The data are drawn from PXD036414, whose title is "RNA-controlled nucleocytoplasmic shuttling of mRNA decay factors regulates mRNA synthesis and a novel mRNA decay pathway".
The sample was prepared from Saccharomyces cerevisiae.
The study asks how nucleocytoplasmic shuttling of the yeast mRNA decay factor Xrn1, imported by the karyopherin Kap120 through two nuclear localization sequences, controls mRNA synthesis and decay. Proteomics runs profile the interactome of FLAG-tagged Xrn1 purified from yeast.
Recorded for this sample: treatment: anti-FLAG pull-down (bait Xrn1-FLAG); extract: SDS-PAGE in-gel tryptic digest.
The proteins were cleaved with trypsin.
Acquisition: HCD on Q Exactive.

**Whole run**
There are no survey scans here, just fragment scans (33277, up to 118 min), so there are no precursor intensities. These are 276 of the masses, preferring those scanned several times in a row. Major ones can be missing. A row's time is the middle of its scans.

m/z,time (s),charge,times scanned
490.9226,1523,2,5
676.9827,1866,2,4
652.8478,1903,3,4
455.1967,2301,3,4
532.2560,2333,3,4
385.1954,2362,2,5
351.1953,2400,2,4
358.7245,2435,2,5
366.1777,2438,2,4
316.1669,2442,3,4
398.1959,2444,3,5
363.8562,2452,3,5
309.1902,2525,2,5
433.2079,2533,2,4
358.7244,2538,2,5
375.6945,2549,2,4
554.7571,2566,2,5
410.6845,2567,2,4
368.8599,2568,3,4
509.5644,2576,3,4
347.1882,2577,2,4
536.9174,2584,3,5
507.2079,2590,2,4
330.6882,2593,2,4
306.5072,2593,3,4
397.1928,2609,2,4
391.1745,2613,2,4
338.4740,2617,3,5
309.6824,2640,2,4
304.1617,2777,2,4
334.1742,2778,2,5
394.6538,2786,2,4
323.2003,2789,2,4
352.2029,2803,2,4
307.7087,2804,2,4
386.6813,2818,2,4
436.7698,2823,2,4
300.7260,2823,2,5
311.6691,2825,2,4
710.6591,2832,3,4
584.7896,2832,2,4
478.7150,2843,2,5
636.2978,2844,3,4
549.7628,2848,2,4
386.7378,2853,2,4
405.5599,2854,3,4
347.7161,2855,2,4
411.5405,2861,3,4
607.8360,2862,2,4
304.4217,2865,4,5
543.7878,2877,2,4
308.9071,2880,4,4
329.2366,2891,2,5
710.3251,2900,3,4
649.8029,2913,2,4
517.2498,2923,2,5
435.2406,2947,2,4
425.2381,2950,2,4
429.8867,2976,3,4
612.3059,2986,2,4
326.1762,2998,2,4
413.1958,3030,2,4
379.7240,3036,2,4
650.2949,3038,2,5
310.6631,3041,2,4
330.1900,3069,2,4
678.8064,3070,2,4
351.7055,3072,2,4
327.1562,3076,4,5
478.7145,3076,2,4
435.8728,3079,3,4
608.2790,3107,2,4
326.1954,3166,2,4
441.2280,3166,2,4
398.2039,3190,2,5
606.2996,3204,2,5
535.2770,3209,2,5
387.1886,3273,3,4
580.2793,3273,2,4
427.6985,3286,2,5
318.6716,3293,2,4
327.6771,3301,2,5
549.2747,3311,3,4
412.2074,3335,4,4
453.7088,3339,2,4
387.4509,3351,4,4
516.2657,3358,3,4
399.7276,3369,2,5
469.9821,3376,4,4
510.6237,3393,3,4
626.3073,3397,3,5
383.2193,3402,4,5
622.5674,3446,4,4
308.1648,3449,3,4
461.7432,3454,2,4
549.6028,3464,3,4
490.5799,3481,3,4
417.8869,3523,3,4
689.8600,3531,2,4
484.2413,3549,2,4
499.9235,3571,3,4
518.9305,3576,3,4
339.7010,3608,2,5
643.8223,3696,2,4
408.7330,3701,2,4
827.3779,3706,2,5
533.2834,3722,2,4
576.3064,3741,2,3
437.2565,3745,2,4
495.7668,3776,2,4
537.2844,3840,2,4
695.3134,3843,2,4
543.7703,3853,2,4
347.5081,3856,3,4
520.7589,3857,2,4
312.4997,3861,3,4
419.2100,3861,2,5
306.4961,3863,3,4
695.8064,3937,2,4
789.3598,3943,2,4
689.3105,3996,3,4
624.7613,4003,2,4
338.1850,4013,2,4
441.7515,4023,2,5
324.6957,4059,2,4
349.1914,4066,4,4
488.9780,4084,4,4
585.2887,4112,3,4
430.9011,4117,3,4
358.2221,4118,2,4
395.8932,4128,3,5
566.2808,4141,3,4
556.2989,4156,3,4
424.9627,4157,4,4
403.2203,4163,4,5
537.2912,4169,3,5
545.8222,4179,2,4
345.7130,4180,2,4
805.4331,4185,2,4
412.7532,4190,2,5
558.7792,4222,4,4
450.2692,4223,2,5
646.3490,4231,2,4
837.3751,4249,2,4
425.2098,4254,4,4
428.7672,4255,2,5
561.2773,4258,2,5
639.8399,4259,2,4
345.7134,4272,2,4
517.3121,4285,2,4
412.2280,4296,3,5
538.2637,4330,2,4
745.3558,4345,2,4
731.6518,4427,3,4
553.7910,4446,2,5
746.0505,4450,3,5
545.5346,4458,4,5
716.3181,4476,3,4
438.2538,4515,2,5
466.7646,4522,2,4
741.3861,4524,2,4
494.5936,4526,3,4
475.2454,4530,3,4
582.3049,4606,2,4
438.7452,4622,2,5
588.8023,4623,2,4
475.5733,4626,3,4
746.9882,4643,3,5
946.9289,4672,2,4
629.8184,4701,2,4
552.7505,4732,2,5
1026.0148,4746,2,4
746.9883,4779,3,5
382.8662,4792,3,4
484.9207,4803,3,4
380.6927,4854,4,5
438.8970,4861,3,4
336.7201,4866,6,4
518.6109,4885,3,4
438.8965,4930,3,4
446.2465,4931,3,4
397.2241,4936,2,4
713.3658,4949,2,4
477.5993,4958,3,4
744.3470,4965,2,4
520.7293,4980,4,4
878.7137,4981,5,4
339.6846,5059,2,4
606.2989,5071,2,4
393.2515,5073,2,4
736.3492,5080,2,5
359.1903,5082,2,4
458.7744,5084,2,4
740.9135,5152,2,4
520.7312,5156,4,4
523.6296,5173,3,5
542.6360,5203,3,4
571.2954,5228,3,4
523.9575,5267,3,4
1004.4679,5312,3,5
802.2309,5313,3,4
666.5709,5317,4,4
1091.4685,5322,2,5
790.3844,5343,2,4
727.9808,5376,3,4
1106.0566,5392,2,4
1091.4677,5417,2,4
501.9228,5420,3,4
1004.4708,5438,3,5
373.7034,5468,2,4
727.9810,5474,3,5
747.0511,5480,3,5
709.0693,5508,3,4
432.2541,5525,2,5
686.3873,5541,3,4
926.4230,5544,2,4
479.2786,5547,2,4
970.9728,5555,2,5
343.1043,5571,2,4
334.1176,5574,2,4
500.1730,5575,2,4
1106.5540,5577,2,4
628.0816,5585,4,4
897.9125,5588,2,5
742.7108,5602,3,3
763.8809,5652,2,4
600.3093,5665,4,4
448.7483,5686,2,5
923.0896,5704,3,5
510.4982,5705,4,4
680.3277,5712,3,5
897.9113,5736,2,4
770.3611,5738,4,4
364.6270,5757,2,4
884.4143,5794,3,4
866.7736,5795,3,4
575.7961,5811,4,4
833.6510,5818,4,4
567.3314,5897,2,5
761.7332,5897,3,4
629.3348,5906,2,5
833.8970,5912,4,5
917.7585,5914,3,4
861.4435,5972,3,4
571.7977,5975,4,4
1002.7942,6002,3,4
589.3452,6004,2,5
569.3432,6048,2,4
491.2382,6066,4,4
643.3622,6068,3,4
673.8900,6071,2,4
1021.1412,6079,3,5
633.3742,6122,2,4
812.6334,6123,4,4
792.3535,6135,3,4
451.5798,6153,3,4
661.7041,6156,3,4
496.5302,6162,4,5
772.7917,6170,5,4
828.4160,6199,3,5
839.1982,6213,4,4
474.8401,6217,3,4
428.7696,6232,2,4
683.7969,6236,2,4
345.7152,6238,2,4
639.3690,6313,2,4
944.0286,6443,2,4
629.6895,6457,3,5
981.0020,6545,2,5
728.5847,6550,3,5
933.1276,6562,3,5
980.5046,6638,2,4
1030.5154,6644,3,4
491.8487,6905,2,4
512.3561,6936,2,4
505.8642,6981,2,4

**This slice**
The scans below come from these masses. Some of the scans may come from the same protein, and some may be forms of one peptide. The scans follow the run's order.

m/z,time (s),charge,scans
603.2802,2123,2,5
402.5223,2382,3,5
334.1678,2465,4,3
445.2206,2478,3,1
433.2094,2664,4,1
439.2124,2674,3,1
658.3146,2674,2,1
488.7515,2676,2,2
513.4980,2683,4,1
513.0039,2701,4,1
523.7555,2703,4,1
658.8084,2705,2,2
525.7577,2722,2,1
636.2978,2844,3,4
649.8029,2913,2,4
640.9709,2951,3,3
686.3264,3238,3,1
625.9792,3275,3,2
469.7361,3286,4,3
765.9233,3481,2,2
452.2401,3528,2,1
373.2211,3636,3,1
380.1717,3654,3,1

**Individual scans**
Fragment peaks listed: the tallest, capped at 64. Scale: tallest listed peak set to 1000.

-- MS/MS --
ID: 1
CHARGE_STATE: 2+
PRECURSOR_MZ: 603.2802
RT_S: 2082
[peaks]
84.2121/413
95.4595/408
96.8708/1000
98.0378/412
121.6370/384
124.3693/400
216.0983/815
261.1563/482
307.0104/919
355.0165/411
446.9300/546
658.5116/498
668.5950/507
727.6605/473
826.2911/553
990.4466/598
Proposed sequence: SQSNAADRDNK
Match confidence: uncertain
Alternative assignments: none
From: 5'-3' exoribonuclease 1 (XRN1, P22147), if the peptide is right
Labelled peaks: y2 +NK = 261.16, y9 = 990.45, b2 +SQ = 216.10

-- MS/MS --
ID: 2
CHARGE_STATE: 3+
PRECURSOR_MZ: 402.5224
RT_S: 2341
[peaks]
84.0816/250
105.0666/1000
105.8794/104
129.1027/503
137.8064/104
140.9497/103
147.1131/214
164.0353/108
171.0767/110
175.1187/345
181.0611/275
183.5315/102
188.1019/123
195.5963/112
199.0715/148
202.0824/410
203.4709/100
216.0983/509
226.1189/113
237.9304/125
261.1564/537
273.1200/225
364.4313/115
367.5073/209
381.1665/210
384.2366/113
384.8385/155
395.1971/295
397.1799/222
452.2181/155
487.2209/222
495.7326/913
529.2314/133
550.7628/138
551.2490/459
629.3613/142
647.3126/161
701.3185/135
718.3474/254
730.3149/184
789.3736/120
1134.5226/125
Proposed sequence: SQSNAADRDNK
Match confidence: secure
Alternative assignments: none
From: 5'-3' exoribonuclease 1 (XRN1, P22147)
Labelled peaks: y1 +K = 147.11, y2 +N = 261.16, y5 +DRD = 647.31, y6 +A = 718.35, y7 2+ +A = 395.20, y8 2+ +N = 452.22, y9 2+ +S = 495.73, b2 +SQ = 216.10, y1-H2O = 129.10, y6-NH3 = 701.32, y9-NH3 2+ = 487.22, y10-H2O 2+ = 550.76, y10-NH3 2+ = 551.25, b2-NH3 = 199.07, a2 = 188.10, internal-SN = 202.08, internal-SNA = 273.12, imm. K-NH3 = 84.08

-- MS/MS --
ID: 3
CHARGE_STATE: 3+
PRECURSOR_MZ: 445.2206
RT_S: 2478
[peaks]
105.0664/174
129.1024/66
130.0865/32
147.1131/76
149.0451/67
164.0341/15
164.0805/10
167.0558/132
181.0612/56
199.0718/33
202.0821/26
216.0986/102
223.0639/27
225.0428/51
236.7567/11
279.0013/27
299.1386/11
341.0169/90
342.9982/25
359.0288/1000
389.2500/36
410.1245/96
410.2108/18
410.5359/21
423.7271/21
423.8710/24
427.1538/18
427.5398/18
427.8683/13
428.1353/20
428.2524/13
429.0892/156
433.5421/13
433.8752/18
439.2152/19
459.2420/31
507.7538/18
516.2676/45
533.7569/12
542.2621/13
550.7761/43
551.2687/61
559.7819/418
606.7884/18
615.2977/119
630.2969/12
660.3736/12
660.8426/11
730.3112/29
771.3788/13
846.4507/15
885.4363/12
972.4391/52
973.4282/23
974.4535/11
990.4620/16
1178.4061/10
Relative to scan 2, this peptide measures about 128.09 Da heavier. Shared peaks include scan 2's b2 and y1. Moved by the same mass, divided by the ion's charge: that scan's y2 to 389.25 (y3 here), y6 to 846.45 (y7 here), y7 2+ to 459.24 (y8 2+ here), y8 2+ to 516.27 (y9 2+ here), y9 2+ to 559.78 (y10 2+ here).
Proposed sequence: SQSNAADRDNKK
Match confidence: secure
Alternative assignments: none
From: 5'-3' exoribonuclease 1 (XRN1, P22147)
Labelled peaks: y1 +K = 147.11, y3 +NK = 389.25, y5 +RD = 660.37, y7 +AD = 846.45, y7 2+ = 423.73, y8 2+ +A = 459.24, y9 2+ +N = 516.27, y10 2+ +S = 559.78, b2 +SQ = 216.10, y1-H2O = 129.10, y1-NH3 = 130.09, y9-NH3 2+ = 507.75, y10-H2O 2+ = 550.78, y10-NH3 2+ = 551.27, y11-NH3 2+ = 615.30, b2-NH3 = 199.07, prec-H2O 3+ = 439.22

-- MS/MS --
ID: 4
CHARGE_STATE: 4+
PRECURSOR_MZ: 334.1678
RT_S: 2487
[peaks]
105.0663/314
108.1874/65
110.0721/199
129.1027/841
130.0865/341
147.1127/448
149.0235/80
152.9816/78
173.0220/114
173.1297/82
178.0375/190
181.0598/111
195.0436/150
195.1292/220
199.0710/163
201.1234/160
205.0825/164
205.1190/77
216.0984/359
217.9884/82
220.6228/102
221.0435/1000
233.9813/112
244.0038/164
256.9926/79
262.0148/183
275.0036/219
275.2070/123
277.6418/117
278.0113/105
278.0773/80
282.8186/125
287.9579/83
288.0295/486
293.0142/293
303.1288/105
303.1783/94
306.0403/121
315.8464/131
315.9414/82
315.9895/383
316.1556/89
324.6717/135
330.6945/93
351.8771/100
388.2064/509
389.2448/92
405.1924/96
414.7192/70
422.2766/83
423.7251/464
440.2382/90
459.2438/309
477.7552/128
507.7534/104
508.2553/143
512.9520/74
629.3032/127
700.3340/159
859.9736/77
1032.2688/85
Same neutral mass as scan 3, in a different charge state and at about the same time. The peaks in common include that scan's b2, y1, y7 2+ and y8 2+.
Proposed sequence: SQSNAADRDNKK
Match confidence: secure
Alternative assignments: none
From: 5'-3' exoribonuclease 1 (XRN1, P22147)
Labelled peaks: y1 +K = 147.11, y2 +K = 275.21, y3 2+ +N = 195.13, y5 2+ +RD = 330.69, y6 2+ +D = 388.21, y7 2+ +A = 423.73, y7 3+ = 282.82, y8 2+ +A = 459.24, b2 +SQ = 216.10, b3 +S = 303.13, y1-H2O = 129.10, y1-NH3 = 130.09, y7-H2O 2+ = 414.72, y9-NH3 2+ = 507.75, b2-NH3 = 199.07

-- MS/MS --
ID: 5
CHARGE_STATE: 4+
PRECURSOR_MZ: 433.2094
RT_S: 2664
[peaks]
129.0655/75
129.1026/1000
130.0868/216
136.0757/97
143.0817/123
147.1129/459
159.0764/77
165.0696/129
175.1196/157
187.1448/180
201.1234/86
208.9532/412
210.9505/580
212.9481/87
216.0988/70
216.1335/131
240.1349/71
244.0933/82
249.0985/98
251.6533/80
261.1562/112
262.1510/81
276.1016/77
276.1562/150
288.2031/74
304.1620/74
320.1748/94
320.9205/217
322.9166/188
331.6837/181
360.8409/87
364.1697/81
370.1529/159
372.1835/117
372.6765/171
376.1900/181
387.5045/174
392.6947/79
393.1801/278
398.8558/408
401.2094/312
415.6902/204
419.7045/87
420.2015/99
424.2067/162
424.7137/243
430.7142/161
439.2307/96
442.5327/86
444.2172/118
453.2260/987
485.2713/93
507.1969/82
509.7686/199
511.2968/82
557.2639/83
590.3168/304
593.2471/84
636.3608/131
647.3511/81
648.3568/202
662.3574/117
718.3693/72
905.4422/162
Proposed sequence: QHSNGSTIGGETK[Carbamidomethyl]NSR
Match confidence: uncertain
Alternative assignments: none
From: 5'-3' exoribonuclease 1 (XRN1, P22147), if the peptide is right
Labelled peaks: y1 +R = 175.12, y2 +S = 262.15, y3 +N = 376.19, y5 +TK[Carbamidomethyl] = 662.36, y5 2+ = 331.68, y7 2+ +GE = 424.71, y8 +G = 905.44, y8 2+ = 453.23, y9 2+ +I = 509.77, y8-H2O 2+ = 444.22, b2-NH3 = 249.10, b5-NH3 = 507.20, b6-H2O = 593.25, internal-GGE = 244.09

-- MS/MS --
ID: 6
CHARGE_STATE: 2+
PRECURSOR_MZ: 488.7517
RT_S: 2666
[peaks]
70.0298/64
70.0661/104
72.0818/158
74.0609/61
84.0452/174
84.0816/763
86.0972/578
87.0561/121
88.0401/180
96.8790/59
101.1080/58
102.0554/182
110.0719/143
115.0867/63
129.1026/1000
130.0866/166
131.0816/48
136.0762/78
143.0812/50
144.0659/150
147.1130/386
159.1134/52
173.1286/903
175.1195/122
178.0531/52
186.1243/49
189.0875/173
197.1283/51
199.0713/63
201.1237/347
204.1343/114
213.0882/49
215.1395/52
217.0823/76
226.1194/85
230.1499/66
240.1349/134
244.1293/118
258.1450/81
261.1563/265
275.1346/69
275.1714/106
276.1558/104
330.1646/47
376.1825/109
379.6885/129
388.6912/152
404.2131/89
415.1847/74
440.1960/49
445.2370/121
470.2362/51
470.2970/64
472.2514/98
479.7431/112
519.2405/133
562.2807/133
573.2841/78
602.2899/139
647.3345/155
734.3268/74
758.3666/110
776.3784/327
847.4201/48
Proposed sequence: SLEKDEAGK
Match confidence: secure
Alternative assignments: none
From: Glutamine--tRNA ligase (GLN4, P13188)
Labelled peaks: y1 +K = 147.11, y2 +G = 204.13, y3 +A = 275.17, y4 +E = 404.21, y5 +D = 519.24, y6 +K = 647.33, y7 +E = 776.38, y7 2+ = 388.69, y8 2+ +L = 445.24, b2 +SL = 201.12, b3 +E = 330.16, b5 +KD = 573.28, y1-H2O = 129.10, y1-NH3 = 130.09, y2-H2O = 186.12, y3-NH3 = 258.15, y7-H2O = 758.37, y7-H2O 2+ = 379.69, a2 = 173.13, prec-H2O 2+ = 479.74, internal-KD = 244.13, imm. E-H2O = 84.05, imm. K-NH3 = 84.08, imm. L/I = 86.10, imm. D = 88.04, imm. K = 101.11, imm. E = 102.06

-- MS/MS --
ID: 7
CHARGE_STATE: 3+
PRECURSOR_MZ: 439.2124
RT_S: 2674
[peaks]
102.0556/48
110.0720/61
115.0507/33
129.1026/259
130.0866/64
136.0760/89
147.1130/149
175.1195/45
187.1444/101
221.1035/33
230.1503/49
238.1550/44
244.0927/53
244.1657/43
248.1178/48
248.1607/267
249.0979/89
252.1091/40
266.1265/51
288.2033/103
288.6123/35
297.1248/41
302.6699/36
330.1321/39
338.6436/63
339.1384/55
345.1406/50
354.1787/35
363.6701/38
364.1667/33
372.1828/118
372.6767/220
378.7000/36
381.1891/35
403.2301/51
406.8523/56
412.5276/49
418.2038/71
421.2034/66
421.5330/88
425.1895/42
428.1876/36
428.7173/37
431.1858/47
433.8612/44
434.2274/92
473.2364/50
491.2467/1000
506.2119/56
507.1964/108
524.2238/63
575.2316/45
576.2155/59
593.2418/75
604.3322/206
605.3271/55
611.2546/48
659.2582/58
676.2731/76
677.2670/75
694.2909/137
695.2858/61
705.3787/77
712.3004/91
Proposed sequence: QHSNGSTIGGETK
Match confidence: secure
Alternative assignments: none
From: 5'-3' exoribonuclease 1 (XRN1, P22147)
Labelled peaks: y1 +K = 147.11, y2 +T = 248.16, y4 +GE = 434.23, y5 +G = 491.25, y6 +I = 604.33, y6 2+ = 302.67, y7 +T = 705.38, b2 +QH = 266.13, b5 +SNG = 524.22, b6 +S = 611.25, b7 +T = 712.30, y1-H2O = 129.10, y1-NH3 = 130.09, y2-H2O = 230.15, y5-H2O = 473.24, b2-H2O = 248.12, b2-NH3 = 249.10, b5-H2O = 506.21, b5-NH3 = 507.20, b6-H2O = 593.24, b6-H2O 2+ = 297.12, b7-H2O = 694.29, internal-GG = 115.05, internal-GGE = 244.09, internal-GGET = 345.14, imm. E = 102.06, imm. H = 110.07

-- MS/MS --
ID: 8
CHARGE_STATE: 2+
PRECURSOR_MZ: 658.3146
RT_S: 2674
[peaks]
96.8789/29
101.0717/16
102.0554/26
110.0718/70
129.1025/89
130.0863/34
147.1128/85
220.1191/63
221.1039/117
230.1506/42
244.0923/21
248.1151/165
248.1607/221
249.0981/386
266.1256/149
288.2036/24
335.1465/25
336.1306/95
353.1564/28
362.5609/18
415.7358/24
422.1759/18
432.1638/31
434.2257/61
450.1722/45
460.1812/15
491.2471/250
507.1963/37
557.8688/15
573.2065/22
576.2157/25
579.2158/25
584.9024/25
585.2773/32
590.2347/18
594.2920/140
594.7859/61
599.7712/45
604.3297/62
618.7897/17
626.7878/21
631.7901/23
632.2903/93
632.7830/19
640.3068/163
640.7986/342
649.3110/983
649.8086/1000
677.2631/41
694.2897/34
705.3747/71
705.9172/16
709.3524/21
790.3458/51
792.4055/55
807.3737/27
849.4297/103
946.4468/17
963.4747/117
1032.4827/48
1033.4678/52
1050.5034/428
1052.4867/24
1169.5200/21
Same neutral mass as scan 7, in a different charge state and at about the same time. Shared peaks include that scan's b2, y1, y2, y4, y5, y6 and y7.
Proposed sequence: QHSNGSTIGGETK
Match confidence: secure
Alternative assignments: none
From: 5'-3' exoribonuclease 1 (XRN1, P22147)
Labelled peaks: y1 +K = 147.11, y2 +T = 248.16, y4 +GE = 434.23, y5 +G = 491.25, y6 +I = 604.33, y7 +T = 705.37, y8 +S = 792.41, y9 +G = 849.43, y10 +N = 963.47, y11 +S = 1050.50, y12 2+ +H = 594.29, b2 +QH = 266.13, b3 +S = 353.16, b12 = 1169.52, y1-H2O = 129.10, y1-NH3 = 130.09, y2-H2O = 230.15, y10-NH3 = 946.45, y11-H2O = 1032.48, y11-NH3 = 1033.47, y12-H2O 2+ = 585.28, b2-H2O = 248.12, b2-NH3 = 249.10, b3-H2O = 335.15, b3-NH3 = 336.13, b4-NH3 = 450.17, b5-NH3 = 507.20, b7-H2O = 694.29, b8-H2O = 807.37, a1 = 101.07, prec-H2O 2+ = 649.31, prec-NH3 2+ = 649.81, internal-GGE = 244.09, imm. E = 102.06, imm. H = 110.07

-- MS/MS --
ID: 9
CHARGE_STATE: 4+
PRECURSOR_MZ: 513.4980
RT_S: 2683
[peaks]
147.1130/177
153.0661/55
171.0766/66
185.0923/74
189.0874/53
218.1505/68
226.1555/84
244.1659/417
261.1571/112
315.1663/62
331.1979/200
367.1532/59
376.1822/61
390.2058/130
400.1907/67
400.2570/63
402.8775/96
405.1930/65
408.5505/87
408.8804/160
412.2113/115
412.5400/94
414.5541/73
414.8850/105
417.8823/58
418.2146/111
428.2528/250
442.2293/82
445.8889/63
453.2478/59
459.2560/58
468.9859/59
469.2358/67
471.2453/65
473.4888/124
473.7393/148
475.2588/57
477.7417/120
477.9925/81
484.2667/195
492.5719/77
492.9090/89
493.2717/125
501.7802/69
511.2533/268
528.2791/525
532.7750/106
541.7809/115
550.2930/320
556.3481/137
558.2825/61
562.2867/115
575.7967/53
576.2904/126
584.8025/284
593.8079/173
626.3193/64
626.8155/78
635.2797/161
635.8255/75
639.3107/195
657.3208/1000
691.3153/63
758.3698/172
Proposed sequence: no reliable match

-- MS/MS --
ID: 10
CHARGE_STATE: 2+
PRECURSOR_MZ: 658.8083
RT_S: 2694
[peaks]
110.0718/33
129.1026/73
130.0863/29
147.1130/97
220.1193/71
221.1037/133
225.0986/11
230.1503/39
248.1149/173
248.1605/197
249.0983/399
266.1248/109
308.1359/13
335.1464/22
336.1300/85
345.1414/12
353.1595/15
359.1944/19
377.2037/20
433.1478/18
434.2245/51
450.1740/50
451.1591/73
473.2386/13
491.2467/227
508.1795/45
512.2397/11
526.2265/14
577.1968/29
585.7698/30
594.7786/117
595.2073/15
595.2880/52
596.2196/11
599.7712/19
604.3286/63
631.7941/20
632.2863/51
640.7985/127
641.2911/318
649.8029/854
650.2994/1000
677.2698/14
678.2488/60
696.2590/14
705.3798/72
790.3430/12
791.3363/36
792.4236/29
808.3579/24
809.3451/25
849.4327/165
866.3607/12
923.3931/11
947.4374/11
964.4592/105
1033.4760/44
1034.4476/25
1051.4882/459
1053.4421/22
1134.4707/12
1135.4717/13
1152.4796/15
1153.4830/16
Relative to scan 7, this peptide measures about 0.99 Da heavier. Recurring here: scan 7's b2, y1, y2, y4, y5, y6 and y7.
Proposed sequence: QHSN[Deamidated]GSTIGGETK
Match confidence: secure
Alternative assignments: none
From: 5'-3' exoribonuclease 1 (XRN1, P22147)
Labelled peaks: y1 +K = 147.11, y2 +T = 248.16, y3 +E = 377.20, y4 +G = 434.22, y5 +G = 491.25, y6 +I = 604.33, y7 +T = 705.38, y9 +GS = 849.43, y10 +N[Deamidated] = 964.46, y11 +S = 1051.49, y12 2+ +H = 594.78, b2 +QH = 266.12, b3 +S = 353.16, y1-H2O = 129.10, y1-NH3 = 130.09, y2-H2O = 230.15, y3-H2O = 359.19, y5-H2O = 473.24, y10-NH3 = 947.44, y11-H2O = 1033.48, y12-H2O 2+ = 585.77, b2-H2O = 248.11, b2-NH3 = 249.10, b3-H2O = 335.15, b3-NH3 = 336.13, b4-H2O = 450.17, b4-NH3 = 451.16, b5-NH3 = 508.18, b6-NH3 = 595.21, b7-NH3 = 696.26, b8-H2O = 808.36, b8-NH3 = 809.35, b9-NH3 = 866.36, b10-NH3 = 923.39, b11-H2O 2+ = 526.23, b12-NH3 = 1153.48, prec-H2O 2+ = 649.80, prec-NH3 2+ = 650.30, internal-HS = 225.10, internal-GGET = 345.14, imm. H = 110.07

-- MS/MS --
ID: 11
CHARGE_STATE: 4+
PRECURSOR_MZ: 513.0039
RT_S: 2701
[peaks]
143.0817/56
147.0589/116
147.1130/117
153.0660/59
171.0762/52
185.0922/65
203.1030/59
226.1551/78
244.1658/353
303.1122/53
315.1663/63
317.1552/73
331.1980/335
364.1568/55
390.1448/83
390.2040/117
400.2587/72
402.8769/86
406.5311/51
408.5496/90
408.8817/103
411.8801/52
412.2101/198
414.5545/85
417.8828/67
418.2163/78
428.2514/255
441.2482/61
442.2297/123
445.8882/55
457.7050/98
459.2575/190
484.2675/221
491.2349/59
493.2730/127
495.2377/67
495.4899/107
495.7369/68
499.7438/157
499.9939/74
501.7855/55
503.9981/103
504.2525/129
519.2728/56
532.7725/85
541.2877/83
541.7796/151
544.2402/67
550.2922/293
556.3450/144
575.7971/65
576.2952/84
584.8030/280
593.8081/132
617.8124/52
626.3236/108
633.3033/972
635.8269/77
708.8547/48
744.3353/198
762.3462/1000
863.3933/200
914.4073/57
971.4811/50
Proposed sequence: KGEIKPSSGTNSTEC[Propionamide]QSPK
Match confidence: probable
Alternative assignments: none
From: 5'-3' exoribonuclease 1 (XRN1, P22147)
Labelled peaks: y1 +K = 147.11, y2 +P = 244.17, y3 +S = 331.20, y4 +Q = 459.26, y5 +C[Propionamide] = 633.30, y5 2+ = 317.16, y6 +E = 762.35, y7 +T = 863.39, b3 +KGE = 315.17, b4 +I = 428.25, b5 +K = 556.35, b10 2+ = 493.27, b11 2+ +N = 550.29, b12 2+ +S = 593.81, b14 2+ +TE = 708.85, y2-H2O = 226.16, y4-H2O = 441.25, y4-NH3 = 442.23, y6-H2O = 744.34, b10-H2O 2+ = 484.27, b11-H2O 2+ = 541.29, b11-NH3 2+ = 541.78, b12-H2O 2+ = 584.80, a4 = 400.26, internal-PS = 185.09, internal-C[Propionamide]Q = 303.11, internal-C[Propionamide]QS = 390.14, internal-PSSGTN = 544.24

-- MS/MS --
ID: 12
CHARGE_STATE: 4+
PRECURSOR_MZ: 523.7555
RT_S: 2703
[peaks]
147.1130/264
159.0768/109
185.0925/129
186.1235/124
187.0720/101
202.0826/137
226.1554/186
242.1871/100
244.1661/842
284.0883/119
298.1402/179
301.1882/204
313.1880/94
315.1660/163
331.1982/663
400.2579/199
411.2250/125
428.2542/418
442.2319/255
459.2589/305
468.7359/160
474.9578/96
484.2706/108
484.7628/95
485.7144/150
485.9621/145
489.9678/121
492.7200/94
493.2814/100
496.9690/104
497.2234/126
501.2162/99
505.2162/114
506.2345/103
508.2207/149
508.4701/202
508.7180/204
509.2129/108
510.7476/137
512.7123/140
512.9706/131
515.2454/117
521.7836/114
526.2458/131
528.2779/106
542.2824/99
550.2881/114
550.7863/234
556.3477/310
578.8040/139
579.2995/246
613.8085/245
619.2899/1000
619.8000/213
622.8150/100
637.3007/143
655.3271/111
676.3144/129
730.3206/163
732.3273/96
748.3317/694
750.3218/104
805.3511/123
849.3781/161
Proposed sequence: KGEIK[Carbamidomethyl]PSSGTNSTEC[Carbamidomethyl]QSPK
Match confidence: outside chance
Alternative assignments: none
From: 5'-3' exoribonuclease 1 (XRN1, P22147), if the peptide is right
Labelled peaks: y1 +K = 147.11, y2 +P = 244.17, y3 +S = 331.20, y4 +Q = 459.26, y5 +C[Carbamidomethyl] = 619.29, y6 +E = 748.33, y7 +T = 849.38, b2 +KG = 186.12, b3 +E = 315.17, b4 +I = 428.25, b10 2+ = 521.78, b11 2+ +N = 578.80, y2-H2O = 226.16, y3-H2O = 313.19, y4-NH3 = 442.23, y6-H2O = 730.32, b3-NH3 = 298.14, b4-NH3 = 411.23, b12-NH3 2+ = 613.81, a4 = 400.26, internal-GT = 159.08, internal-PS = 185.09, internal-GE = 187.07, internal-NS = 202.08

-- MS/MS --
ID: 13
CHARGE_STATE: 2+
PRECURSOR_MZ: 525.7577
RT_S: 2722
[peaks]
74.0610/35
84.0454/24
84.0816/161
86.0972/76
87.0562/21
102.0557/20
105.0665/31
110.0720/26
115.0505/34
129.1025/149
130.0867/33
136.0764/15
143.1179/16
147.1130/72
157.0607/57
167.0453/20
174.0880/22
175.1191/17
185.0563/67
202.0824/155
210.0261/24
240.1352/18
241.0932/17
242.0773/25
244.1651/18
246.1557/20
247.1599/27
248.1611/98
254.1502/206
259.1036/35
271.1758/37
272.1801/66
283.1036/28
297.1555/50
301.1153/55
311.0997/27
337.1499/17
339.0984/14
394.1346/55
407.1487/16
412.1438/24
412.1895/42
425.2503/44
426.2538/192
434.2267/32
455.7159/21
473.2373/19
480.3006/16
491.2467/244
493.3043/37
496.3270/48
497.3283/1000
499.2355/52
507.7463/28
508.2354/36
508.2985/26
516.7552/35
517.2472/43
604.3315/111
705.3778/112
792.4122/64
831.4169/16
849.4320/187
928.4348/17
Compared with scan 8, this peptide measures about 265.11 Da lighter. Recurring here: that scan's y1, y2, y4, y5, y6, y7, y8 and y9.
Proposed sequence: SNGSTIGGETK
Match confidence: secure
Alternative assignments: none
From: 5'-3' exoribonuclease 1 (XRN1, P22147)
Labelled peaks: y1 +K = 147.11, y2 +T = 248.16, y4 +GE = 434.23, y5 +G = 491.25, y6 +I = 604.33, y7 +T = 705.38, y8 +S = 792.41, y9 +G = 849.43, b2 +SN = 202.08, b3 +G = 259.10, y1-H2O = 129.10, y1-NH3 = 130.09, y5-H2O = 473.24, y9-H2O = 831.42, b2-NH3 = 185.06, b3-H2O = 241.09, b3-NH3 = 242.08, a2 = 174.09, prec-H2O 2+ = 516.76, prec-NH3 2+ = 517.25, imm. T = 74.06, imm. E-H2O = 84.05, imm. K-NH3 = 84.08, imm. L/I = 86.10, imm. N = 87.06, imm. E = 102.06

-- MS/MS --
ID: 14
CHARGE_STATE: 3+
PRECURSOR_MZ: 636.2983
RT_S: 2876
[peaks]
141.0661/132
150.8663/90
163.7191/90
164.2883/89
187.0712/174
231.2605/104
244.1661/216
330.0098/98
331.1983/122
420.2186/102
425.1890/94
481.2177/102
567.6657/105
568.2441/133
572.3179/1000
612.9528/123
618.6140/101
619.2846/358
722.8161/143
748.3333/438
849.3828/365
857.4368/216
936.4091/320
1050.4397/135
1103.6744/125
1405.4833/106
Proposed sequence: GEIKPSSGTNSTEC[Carbamidomethyl]QSPK
Match confidence: probable
Alternative assignments: none
From: 5'-3' exoribonuclease 1 (XRN1, P22147)
Labelled peaks: y2 +PK = 244.17, y3 +S = 331.20, y5 +C[Carbamidomethyl]Q = 619.28, y6 +E = 748.33, y7 +T = 849.38, y7 2+ = 425.19, y8 +S = 936.41, y9 +N = 1050.44, b2 +GE = 187.07, b9 = 857.44, b9-H2O 2+ = 420.22

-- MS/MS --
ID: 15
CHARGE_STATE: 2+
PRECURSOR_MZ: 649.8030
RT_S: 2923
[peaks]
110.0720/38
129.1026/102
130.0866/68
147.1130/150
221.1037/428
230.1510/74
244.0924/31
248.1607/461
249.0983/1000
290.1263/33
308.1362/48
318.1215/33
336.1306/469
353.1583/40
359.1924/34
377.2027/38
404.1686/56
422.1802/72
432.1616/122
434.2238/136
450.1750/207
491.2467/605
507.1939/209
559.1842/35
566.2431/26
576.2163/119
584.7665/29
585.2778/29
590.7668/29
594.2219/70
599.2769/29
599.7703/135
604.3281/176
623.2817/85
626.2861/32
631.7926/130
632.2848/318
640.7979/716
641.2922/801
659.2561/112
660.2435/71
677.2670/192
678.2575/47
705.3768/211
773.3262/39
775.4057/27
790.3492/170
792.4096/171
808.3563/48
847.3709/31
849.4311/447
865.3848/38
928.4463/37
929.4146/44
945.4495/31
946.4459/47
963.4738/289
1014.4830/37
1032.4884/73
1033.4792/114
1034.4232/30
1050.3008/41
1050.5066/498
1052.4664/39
Against scan 8, this peptide measures about 17.02 Da lighter. The peaks in common include that scan's y4, y5, y6, y7, y8, y9, y10 and y11. Shifted by that mass: that scan's b2 to 249.10, b3 to 336.13.
Proposed sequence: [Gln->pyro-Glu]-QHSNGSTIGGETK
Match confidence: secure
Alternative assignments: none
From: 5'-3' exoribonuclease 1 (XRN1, P22147)
Labelled peaks: y1 +K = 147.11, y2 +T = 248.16, y3 +E = 377.20, y4 +G = 434.22, y5 +G = 491.25, y6 +I = 604.33, y7 +T = 705.38, y8 +S = 792.41, y9 +G = 849.43, y10 +N = 963.47, y11 +S = 1050.51, b2 +[Gln->pyro-Glu]-QH = 249.10, b3 +S = 336.13, b4 +N = 450.18, b5 +G = 507.19, b6 +S = 594.22, b8 +TI = 808.36, b9 +G = 865.38, y1-H2O = 129.10, y1-NH3 = 130.09, y2-H2O = 230.15, y3-H2O = 359.19, y10-NH3 = 946.45, y11-H2O = 1032.49, y11-NH3 = 1033.48, y12-H2O 2+ = 585.28, b3-H2O = 318.12, b4-H2O = 432.16, b6-H2O = 576.22, b7-H2O = 677.27, b8-H2O = 790.35, b9-H2O = 847.37, b11-NH3 = 1034.42, a2 = 221.10, a3 = 308.14, a4 = 422.18, prec-H2O 2+ = 640.80, prec-NH3 2+ = 641.29, internal-GGE = 244.09, imm. H = 110.07

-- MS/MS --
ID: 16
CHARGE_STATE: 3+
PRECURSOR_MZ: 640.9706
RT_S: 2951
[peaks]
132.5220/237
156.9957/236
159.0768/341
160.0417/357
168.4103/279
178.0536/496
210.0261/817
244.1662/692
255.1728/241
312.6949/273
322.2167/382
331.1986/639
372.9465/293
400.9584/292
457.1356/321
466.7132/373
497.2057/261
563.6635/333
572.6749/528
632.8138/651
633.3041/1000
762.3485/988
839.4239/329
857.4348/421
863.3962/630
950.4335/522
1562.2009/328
Proposed sequence: GEIKPSSGTNSTEC[Propionamide]QSPK
Match confidence: uncertain
Alternative assignments: none
From: 5'-3' exoribonuclease 1 (XRN1, P22147), if the peptide is right
Labelled peaks: y2 +PK = 244.17, y3 +S = 331.20, y5 +C[Propionamide]Q = 633.30, y6 +E = 762.35, y7 +T = 863.40, y8 +S = 950.43, b9 = 857.43, y8-H2O 2+ = 466.71, b9-H2O = 839.42, a2 = 159.08

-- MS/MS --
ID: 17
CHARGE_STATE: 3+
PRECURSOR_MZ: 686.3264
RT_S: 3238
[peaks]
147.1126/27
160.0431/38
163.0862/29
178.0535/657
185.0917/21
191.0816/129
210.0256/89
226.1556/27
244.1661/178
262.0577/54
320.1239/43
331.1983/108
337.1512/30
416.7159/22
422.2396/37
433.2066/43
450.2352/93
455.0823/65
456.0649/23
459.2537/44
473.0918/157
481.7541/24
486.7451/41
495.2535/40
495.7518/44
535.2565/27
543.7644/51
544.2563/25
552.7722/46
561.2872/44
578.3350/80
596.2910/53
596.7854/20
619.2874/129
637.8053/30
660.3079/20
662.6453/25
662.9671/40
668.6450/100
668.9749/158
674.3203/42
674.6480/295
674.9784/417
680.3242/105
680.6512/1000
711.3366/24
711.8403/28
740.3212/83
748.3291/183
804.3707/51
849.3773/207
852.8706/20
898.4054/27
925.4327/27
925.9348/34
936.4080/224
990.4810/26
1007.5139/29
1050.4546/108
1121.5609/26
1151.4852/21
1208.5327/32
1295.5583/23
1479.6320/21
Compared with scan 11, this peptide measures about 7.97 Da heavier. Recurring here: scan 11's y1, y2, y3 and y4.
Proposed sequence: KGEIKPSSGTNSTEC[Carbamidomethyl]QSPK and a sodium ion in place of a proton (+21.982 Da), position not fixed by the fragments
Match confidence: probable
Alternative assignments: none
From: 5'-3' exoribonuclease 1 (XRN1, P22147)
Labelled peaks: y1 +K = 147.11, y2 +P = 244.17, y3 +S = 331.20, y4 +Q = 459.25, y5 +C[Carbamidomethyl] = 619.29, y6 +E = 748.33, y7 +T = 849.38, y8 +S = 936.41, y9 +N = 1050.45, y10 +T = 1151.49, y11 +G = 1208.53, y12 +S = 1295.56, y14 +PS = 1479.63, y14 2+ = 740.32, y15 2+ +K = 804.37, b3 +KGE[Cation:Na] = 337.15, b4 +I = 450.24, b5 +K = 578.34, b10 = 1007.51, b11 +N = 1121.56, b11 2+ = 561.29, y2-H2O = 226.16, b3-NH3 = 320.12, b4-NH3 = 433.21, b8-NH3 2+ = 416.72, b10-NH3 = 990.48, b10-H2O 2+ = 495.25, b10-NH3 2+ = 495.75, b11-NH3 2+ = 552.77, b12-NH3 2+ = 596.29, b14-NH3 2+ = 711.34, b17-H2O 2+ = 898.41, a4 = 422.24, prec-H2O 3+ = 680.32, prec-NH3 3+ = 680.65, internal-PS = 185.09, b14-NH3 2+ isotope = 711.84

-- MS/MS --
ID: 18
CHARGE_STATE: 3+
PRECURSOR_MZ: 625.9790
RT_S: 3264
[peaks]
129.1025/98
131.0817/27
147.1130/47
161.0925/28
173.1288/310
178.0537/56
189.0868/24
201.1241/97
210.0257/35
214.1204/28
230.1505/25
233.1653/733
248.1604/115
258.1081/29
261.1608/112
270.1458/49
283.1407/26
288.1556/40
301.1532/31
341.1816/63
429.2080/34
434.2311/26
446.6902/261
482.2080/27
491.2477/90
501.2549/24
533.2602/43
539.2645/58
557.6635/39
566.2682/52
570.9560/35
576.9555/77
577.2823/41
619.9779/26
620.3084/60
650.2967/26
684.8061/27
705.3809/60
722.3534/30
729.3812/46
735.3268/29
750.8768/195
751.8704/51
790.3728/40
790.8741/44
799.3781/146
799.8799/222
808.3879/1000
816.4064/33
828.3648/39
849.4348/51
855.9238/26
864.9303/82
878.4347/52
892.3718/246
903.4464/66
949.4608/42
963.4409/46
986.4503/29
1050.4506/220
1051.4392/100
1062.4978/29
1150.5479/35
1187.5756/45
Compared with scan 10, this peptide measures about 559.31 Da heavier. The peaks in common include scan 10's y1, y2, y4, y5, y7 and y9.
Proposed sequence: FIN[Deamidated]GKQHSNGSTIGGETK
Match confidence: secure
Alternative assignments: none
From: 5'-3' exoribonuclease 1 (XRN1, P22147)
Labelled peaks: y1 +K = 147.11, y2 +T = 248.16, y4 +GE = 434.23, y5 +G = 491.25, y7 +TI = 705.38, y9 +GS = 849.43, y12 +HSN = 1187.58, y14 2+ +KQ = 722.35, y15 2+ +G = 750.88, y16 2+ +N[Deamidated] = 808.39, y16 3+ = 539.26, y17 2+ +I = 864.93, y17 3+ = 576.96, b2 +FI = 261.16, y1-H2O = 129.10, y2-H2O = 230.15, y16-H2O 2+ = 799.38, y16-NH3 2+ = 799.88, y17-H2O 2+ = 855.92, b11-H2O 2+ = 577.28, a2 = 233.17, prec-H2O 3+ = 619.98, prec-NH3 3+ = 620.31, internal-ST-CO = 161.09, internal-ST = 189.09, internal-N[Deamidated]GK = 301.15, internal-N[Deamidated]GKQ = 429.21

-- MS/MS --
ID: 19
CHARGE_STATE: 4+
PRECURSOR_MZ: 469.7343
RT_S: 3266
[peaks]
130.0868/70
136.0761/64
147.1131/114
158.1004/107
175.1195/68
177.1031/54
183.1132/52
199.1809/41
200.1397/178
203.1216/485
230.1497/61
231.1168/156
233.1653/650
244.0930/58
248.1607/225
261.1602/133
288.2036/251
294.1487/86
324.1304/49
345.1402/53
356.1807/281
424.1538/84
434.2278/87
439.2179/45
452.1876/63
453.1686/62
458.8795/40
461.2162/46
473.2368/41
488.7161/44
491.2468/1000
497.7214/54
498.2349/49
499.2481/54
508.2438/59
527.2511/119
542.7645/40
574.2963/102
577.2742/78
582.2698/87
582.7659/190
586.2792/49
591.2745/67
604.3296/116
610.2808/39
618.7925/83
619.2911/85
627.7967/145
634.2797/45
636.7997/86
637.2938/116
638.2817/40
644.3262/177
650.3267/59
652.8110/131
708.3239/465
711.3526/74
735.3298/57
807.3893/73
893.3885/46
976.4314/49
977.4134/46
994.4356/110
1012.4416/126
Proposed sequence: FINGKQHSN[Deamidated]GSTIGGETK
Match confidence: uncertain
Alternative assignments: FIN[Deamidated]GKQHSNGSTIGGETK - uncertain
Localization is not certain.
From: 5'-3' exoribonuclease 1 (XRN1, P22147), if the peptide is right
Labelled peaks for the first candidate: y1 +K = 147.11, y2 +T = 248.16, y4 +GE = 434.23, y5 +G = 491.25, y6 +I = 604.33, b2 +FI = 261.16, b10 2+ = 542.76, b11 2+ +S = 586.28, b12 2+ +T = 636.80, b17 3+ = 577.27, y1-NH3 = 130.09, y2-H2O = 230.15, y5-H2O = 473.24, b12-H2O 2+ = 627.80, a2 = 233.17, internal-GGE = 244.09, internal-GGET = 345.14

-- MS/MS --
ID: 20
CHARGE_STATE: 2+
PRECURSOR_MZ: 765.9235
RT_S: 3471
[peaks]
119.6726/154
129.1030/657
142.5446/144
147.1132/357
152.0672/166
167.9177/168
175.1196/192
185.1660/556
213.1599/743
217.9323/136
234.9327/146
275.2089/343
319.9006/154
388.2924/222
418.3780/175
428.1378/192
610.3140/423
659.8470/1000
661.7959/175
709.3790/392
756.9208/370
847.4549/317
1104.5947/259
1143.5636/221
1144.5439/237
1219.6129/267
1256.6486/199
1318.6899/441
Proposed sequence: IVVN[Deamidated]EKESQDLKK
Match confidence: secure
Alternative assignments: none
From: 5'-3' exoribonuclease 1 (XRN1, P22147)
Labelled peaks: y1 +K = 147.11, y2 +K = 275.21, y3 +L = 388.29, y7 = 847.45, y9 +EK = 1104.59, y10 +N[Deamidated] = 1219.61, y10 2+ = 610.31, y11 +V = 1318.69, y11 2+ = 659.85, y12 2+ +V = 709.38, b2 +IV = 213.16, b10 = 1143.56, b11 +L = 1256.65, y1-H2O = 129.10, a2 = 185.17, prec-H2O 2+ = 756.92

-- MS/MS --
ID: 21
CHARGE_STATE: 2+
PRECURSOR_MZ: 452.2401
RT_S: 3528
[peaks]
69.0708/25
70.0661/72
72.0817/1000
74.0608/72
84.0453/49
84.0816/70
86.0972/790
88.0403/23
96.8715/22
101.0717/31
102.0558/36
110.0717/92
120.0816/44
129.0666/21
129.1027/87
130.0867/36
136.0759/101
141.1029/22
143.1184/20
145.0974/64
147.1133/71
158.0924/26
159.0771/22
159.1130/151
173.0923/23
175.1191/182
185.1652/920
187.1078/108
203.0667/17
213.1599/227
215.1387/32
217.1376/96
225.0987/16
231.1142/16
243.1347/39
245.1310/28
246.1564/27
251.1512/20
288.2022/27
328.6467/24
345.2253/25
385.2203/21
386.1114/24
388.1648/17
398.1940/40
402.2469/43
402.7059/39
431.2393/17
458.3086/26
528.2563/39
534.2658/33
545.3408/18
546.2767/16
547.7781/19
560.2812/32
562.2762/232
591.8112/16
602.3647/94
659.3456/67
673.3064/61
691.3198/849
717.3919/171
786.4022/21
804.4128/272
Proposed sequence: VIEC[Carbamidomethyl]NIR
Match confidence: secure
Alternative assignments: none
From: Carbamoyl phosphate synthase arginine-specific large chain (CPA2, P03965)
Labelled peaks: y1 +R = 175.12, y2 +I = 288.20, y3 +N = 402.25, y4 +C[Carbamidomethyl] = 562.28, y5 +E = 691.32, y6 2+ +I = 402.71, b2 +VI = 213.16, y1-NH3 = 158.09, y3-NH3 = 385.22, y5-H2O = 673.31, a2 = 185.17, internal-IE-CO = 215.14, internal-IE = 243.13, internal-C[Carbamidomethyl]NI = 388.16, imm. V = 72.08, imm. E-H2O = 84.05, imm. L/I = 86.10, imm. E = 102.06

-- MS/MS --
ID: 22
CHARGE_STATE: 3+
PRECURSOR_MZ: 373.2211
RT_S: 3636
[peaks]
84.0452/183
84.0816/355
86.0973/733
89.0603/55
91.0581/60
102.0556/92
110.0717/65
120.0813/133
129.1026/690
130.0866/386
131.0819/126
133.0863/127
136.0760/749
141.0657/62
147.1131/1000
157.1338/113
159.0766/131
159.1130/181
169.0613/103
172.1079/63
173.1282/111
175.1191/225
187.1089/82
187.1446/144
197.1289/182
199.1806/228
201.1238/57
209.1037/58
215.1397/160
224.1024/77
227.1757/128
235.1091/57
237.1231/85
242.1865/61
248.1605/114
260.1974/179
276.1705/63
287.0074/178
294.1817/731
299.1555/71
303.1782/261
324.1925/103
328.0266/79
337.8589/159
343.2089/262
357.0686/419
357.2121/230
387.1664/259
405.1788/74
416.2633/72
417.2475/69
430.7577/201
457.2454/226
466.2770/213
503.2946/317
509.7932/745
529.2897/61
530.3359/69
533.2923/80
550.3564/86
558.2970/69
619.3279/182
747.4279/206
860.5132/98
Proposed sequence: VSALKEEITK
Match confidence: secure
Alternative assignments: none
From: Glutamine--fructose-6-phosphate aminotransferase [isomerizing] (GFA1, P14742)
Labelled peaks: y1 +K = 147.11, y2 +T = 248.16, y5 +EEI = 619.33, y6 +K = 747.43, y7 +L = 860.51, y7 2+ = 430.76, y8 2+ +A = 466.28, y9 2+ +S = 509.79, b2 +VS = 187.11, y1-H2O = 129.10, y1-NH3 = 130.09, a2 = 159.11, imm. E-H2O = 84.05, imm. K-NH3 = 84.08, imm. L/I = 86.10, imm. E = 102.06

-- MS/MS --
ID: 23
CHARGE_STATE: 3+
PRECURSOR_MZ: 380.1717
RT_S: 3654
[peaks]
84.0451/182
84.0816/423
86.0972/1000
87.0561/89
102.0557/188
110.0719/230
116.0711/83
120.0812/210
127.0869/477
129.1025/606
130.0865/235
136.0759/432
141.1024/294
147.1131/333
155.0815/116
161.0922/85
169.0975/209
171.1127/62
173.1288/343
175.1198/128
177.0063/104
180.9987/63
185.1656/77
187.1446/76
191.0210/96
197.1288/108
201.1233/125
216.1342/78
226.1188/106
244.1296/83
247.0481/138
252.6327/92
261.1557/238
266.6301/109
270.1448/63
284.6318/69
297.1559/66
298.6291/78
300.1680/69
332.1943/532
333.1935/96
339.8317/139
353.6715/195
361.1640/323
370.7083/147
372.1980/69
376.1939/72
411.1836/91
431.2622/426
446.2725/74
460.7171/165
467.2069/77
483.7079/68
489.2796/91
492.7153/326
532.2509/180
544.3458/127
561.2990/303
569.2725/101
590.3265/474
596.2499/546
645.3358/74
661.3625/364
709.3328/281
Proposed sequence: GPYDHFM[Oxidation]QK
Match confidence: secure
Alternative assignments: none
From: Glutamine--fructose-6-phosphate aminotransferase [isomerizing] (GFA1, P14742)
Labelled peaks: y1 +K = 147.11, y4 +FM[Oxidation]Q = 569.27, y5 2+ +H = 353.67, y6 2+ +D = 411.18, y7 2+ +Y = 492.72, y8 3+ +P = 361.16, b2 +GP = 155.08, y1-H2O = 129.10, y1-NH3 = 130.09, y7-CH4SO 2+ = 460.72, y7-H2O 2+ = 483.71, a2 = 127.09, imm. Q-NH3 = 84.05, imm. K-NH3 = 84.08, imm. H = 110.07, imm. F = 120.08, imm. Y = 136.08

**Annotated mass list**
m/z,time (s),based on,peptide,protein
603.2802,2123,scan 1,SQSNAADRDNK (uncertain),"XRN1, if the peptide is right"
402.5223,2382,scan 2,SQSNAADRDNK,XRN1
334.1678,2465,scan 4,SQSNAADRDNKK,XRN1
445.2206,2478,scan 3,SQSNAADRDNKK,XRN1
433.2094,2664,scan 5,QHSNGSTIGGETK[Carbamidomethyl]NSR (only a guess),"XRN1, if the peptide is right"
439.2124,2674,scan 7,QHSNGSTIGGETK,XRN1
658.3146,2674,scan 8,QHSNGSTIGGETK,XRN1
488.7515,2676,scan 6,SLEKDEAGK,GLN4
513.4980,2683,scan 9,unknown,-
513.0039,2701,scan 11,KGEIKPSSGTNSTEC[Propionamide]QSPK,XRN1
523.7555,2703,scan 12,KGEIK[Carbamidomethyl]PSSGTNSTEC[Carbamidomethyl]QSPK (only a guess),"XRN1, if the peptide is right"
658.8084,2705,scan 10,QHSN[Deamidated]GSTIGGETK,XRN1
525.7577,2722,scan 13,SNGSTIGGETK,XRN1
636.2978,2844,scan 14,GEIKPSSGTNSTEC[Carbamidomethyl]QSPK,XRN1
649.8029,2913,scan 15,[Gln->pyro-Glu]-QHSNGSTIGGETK,XRN1
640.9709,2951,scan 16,GEIKPSSGTNSTEC[Propionamide]QSPK (only a guess),"XRN1, if the peptide is right"
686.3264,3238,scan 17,KGEIKPSSGTNSTEC[Carbamidomethyl]QSPK + a sodium ion in place of a proton (+21.982 Da) (site open),XRN1
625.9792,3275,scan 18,FIN[Deamidated]GKQHSNGSTIGGETK,XRN1
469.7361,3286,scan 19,FINGKQHSN[Deamidated]GSTIGGETK (only a guess),"XRN1, if the peptide is right"
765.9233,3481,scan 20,IVVN[Deamidated]EKESQDLKK,XRN1
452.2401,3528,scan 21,VIEC[Carbamidomethyl]NIR,CPA2
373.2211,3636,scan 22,VSALKEEITK,GFA1
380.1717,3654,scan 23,GPYDHFM[Oxidation]QK,GFA1

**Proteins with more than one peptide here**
- Scans 2, 3, 4, 7, 8, 10, 11, 13, 14, 15, 17, 18 and 20: 8 peptides of 5'-3' exoribonuclease 1 (XRN1, P22147). These scans cover residues 1460-1490 and 1494-1524 of its 1528 residues. Scans 1, 5, 12, 16 and 19 may belong here too.
- Scans 22 and 23: 2 peptides of Glutamine--fructose-6-phosphate aminotransferase [isomerizing] (GFA1, P14742). These scans cover residues 59-68 and 350-358 of its 717 residues.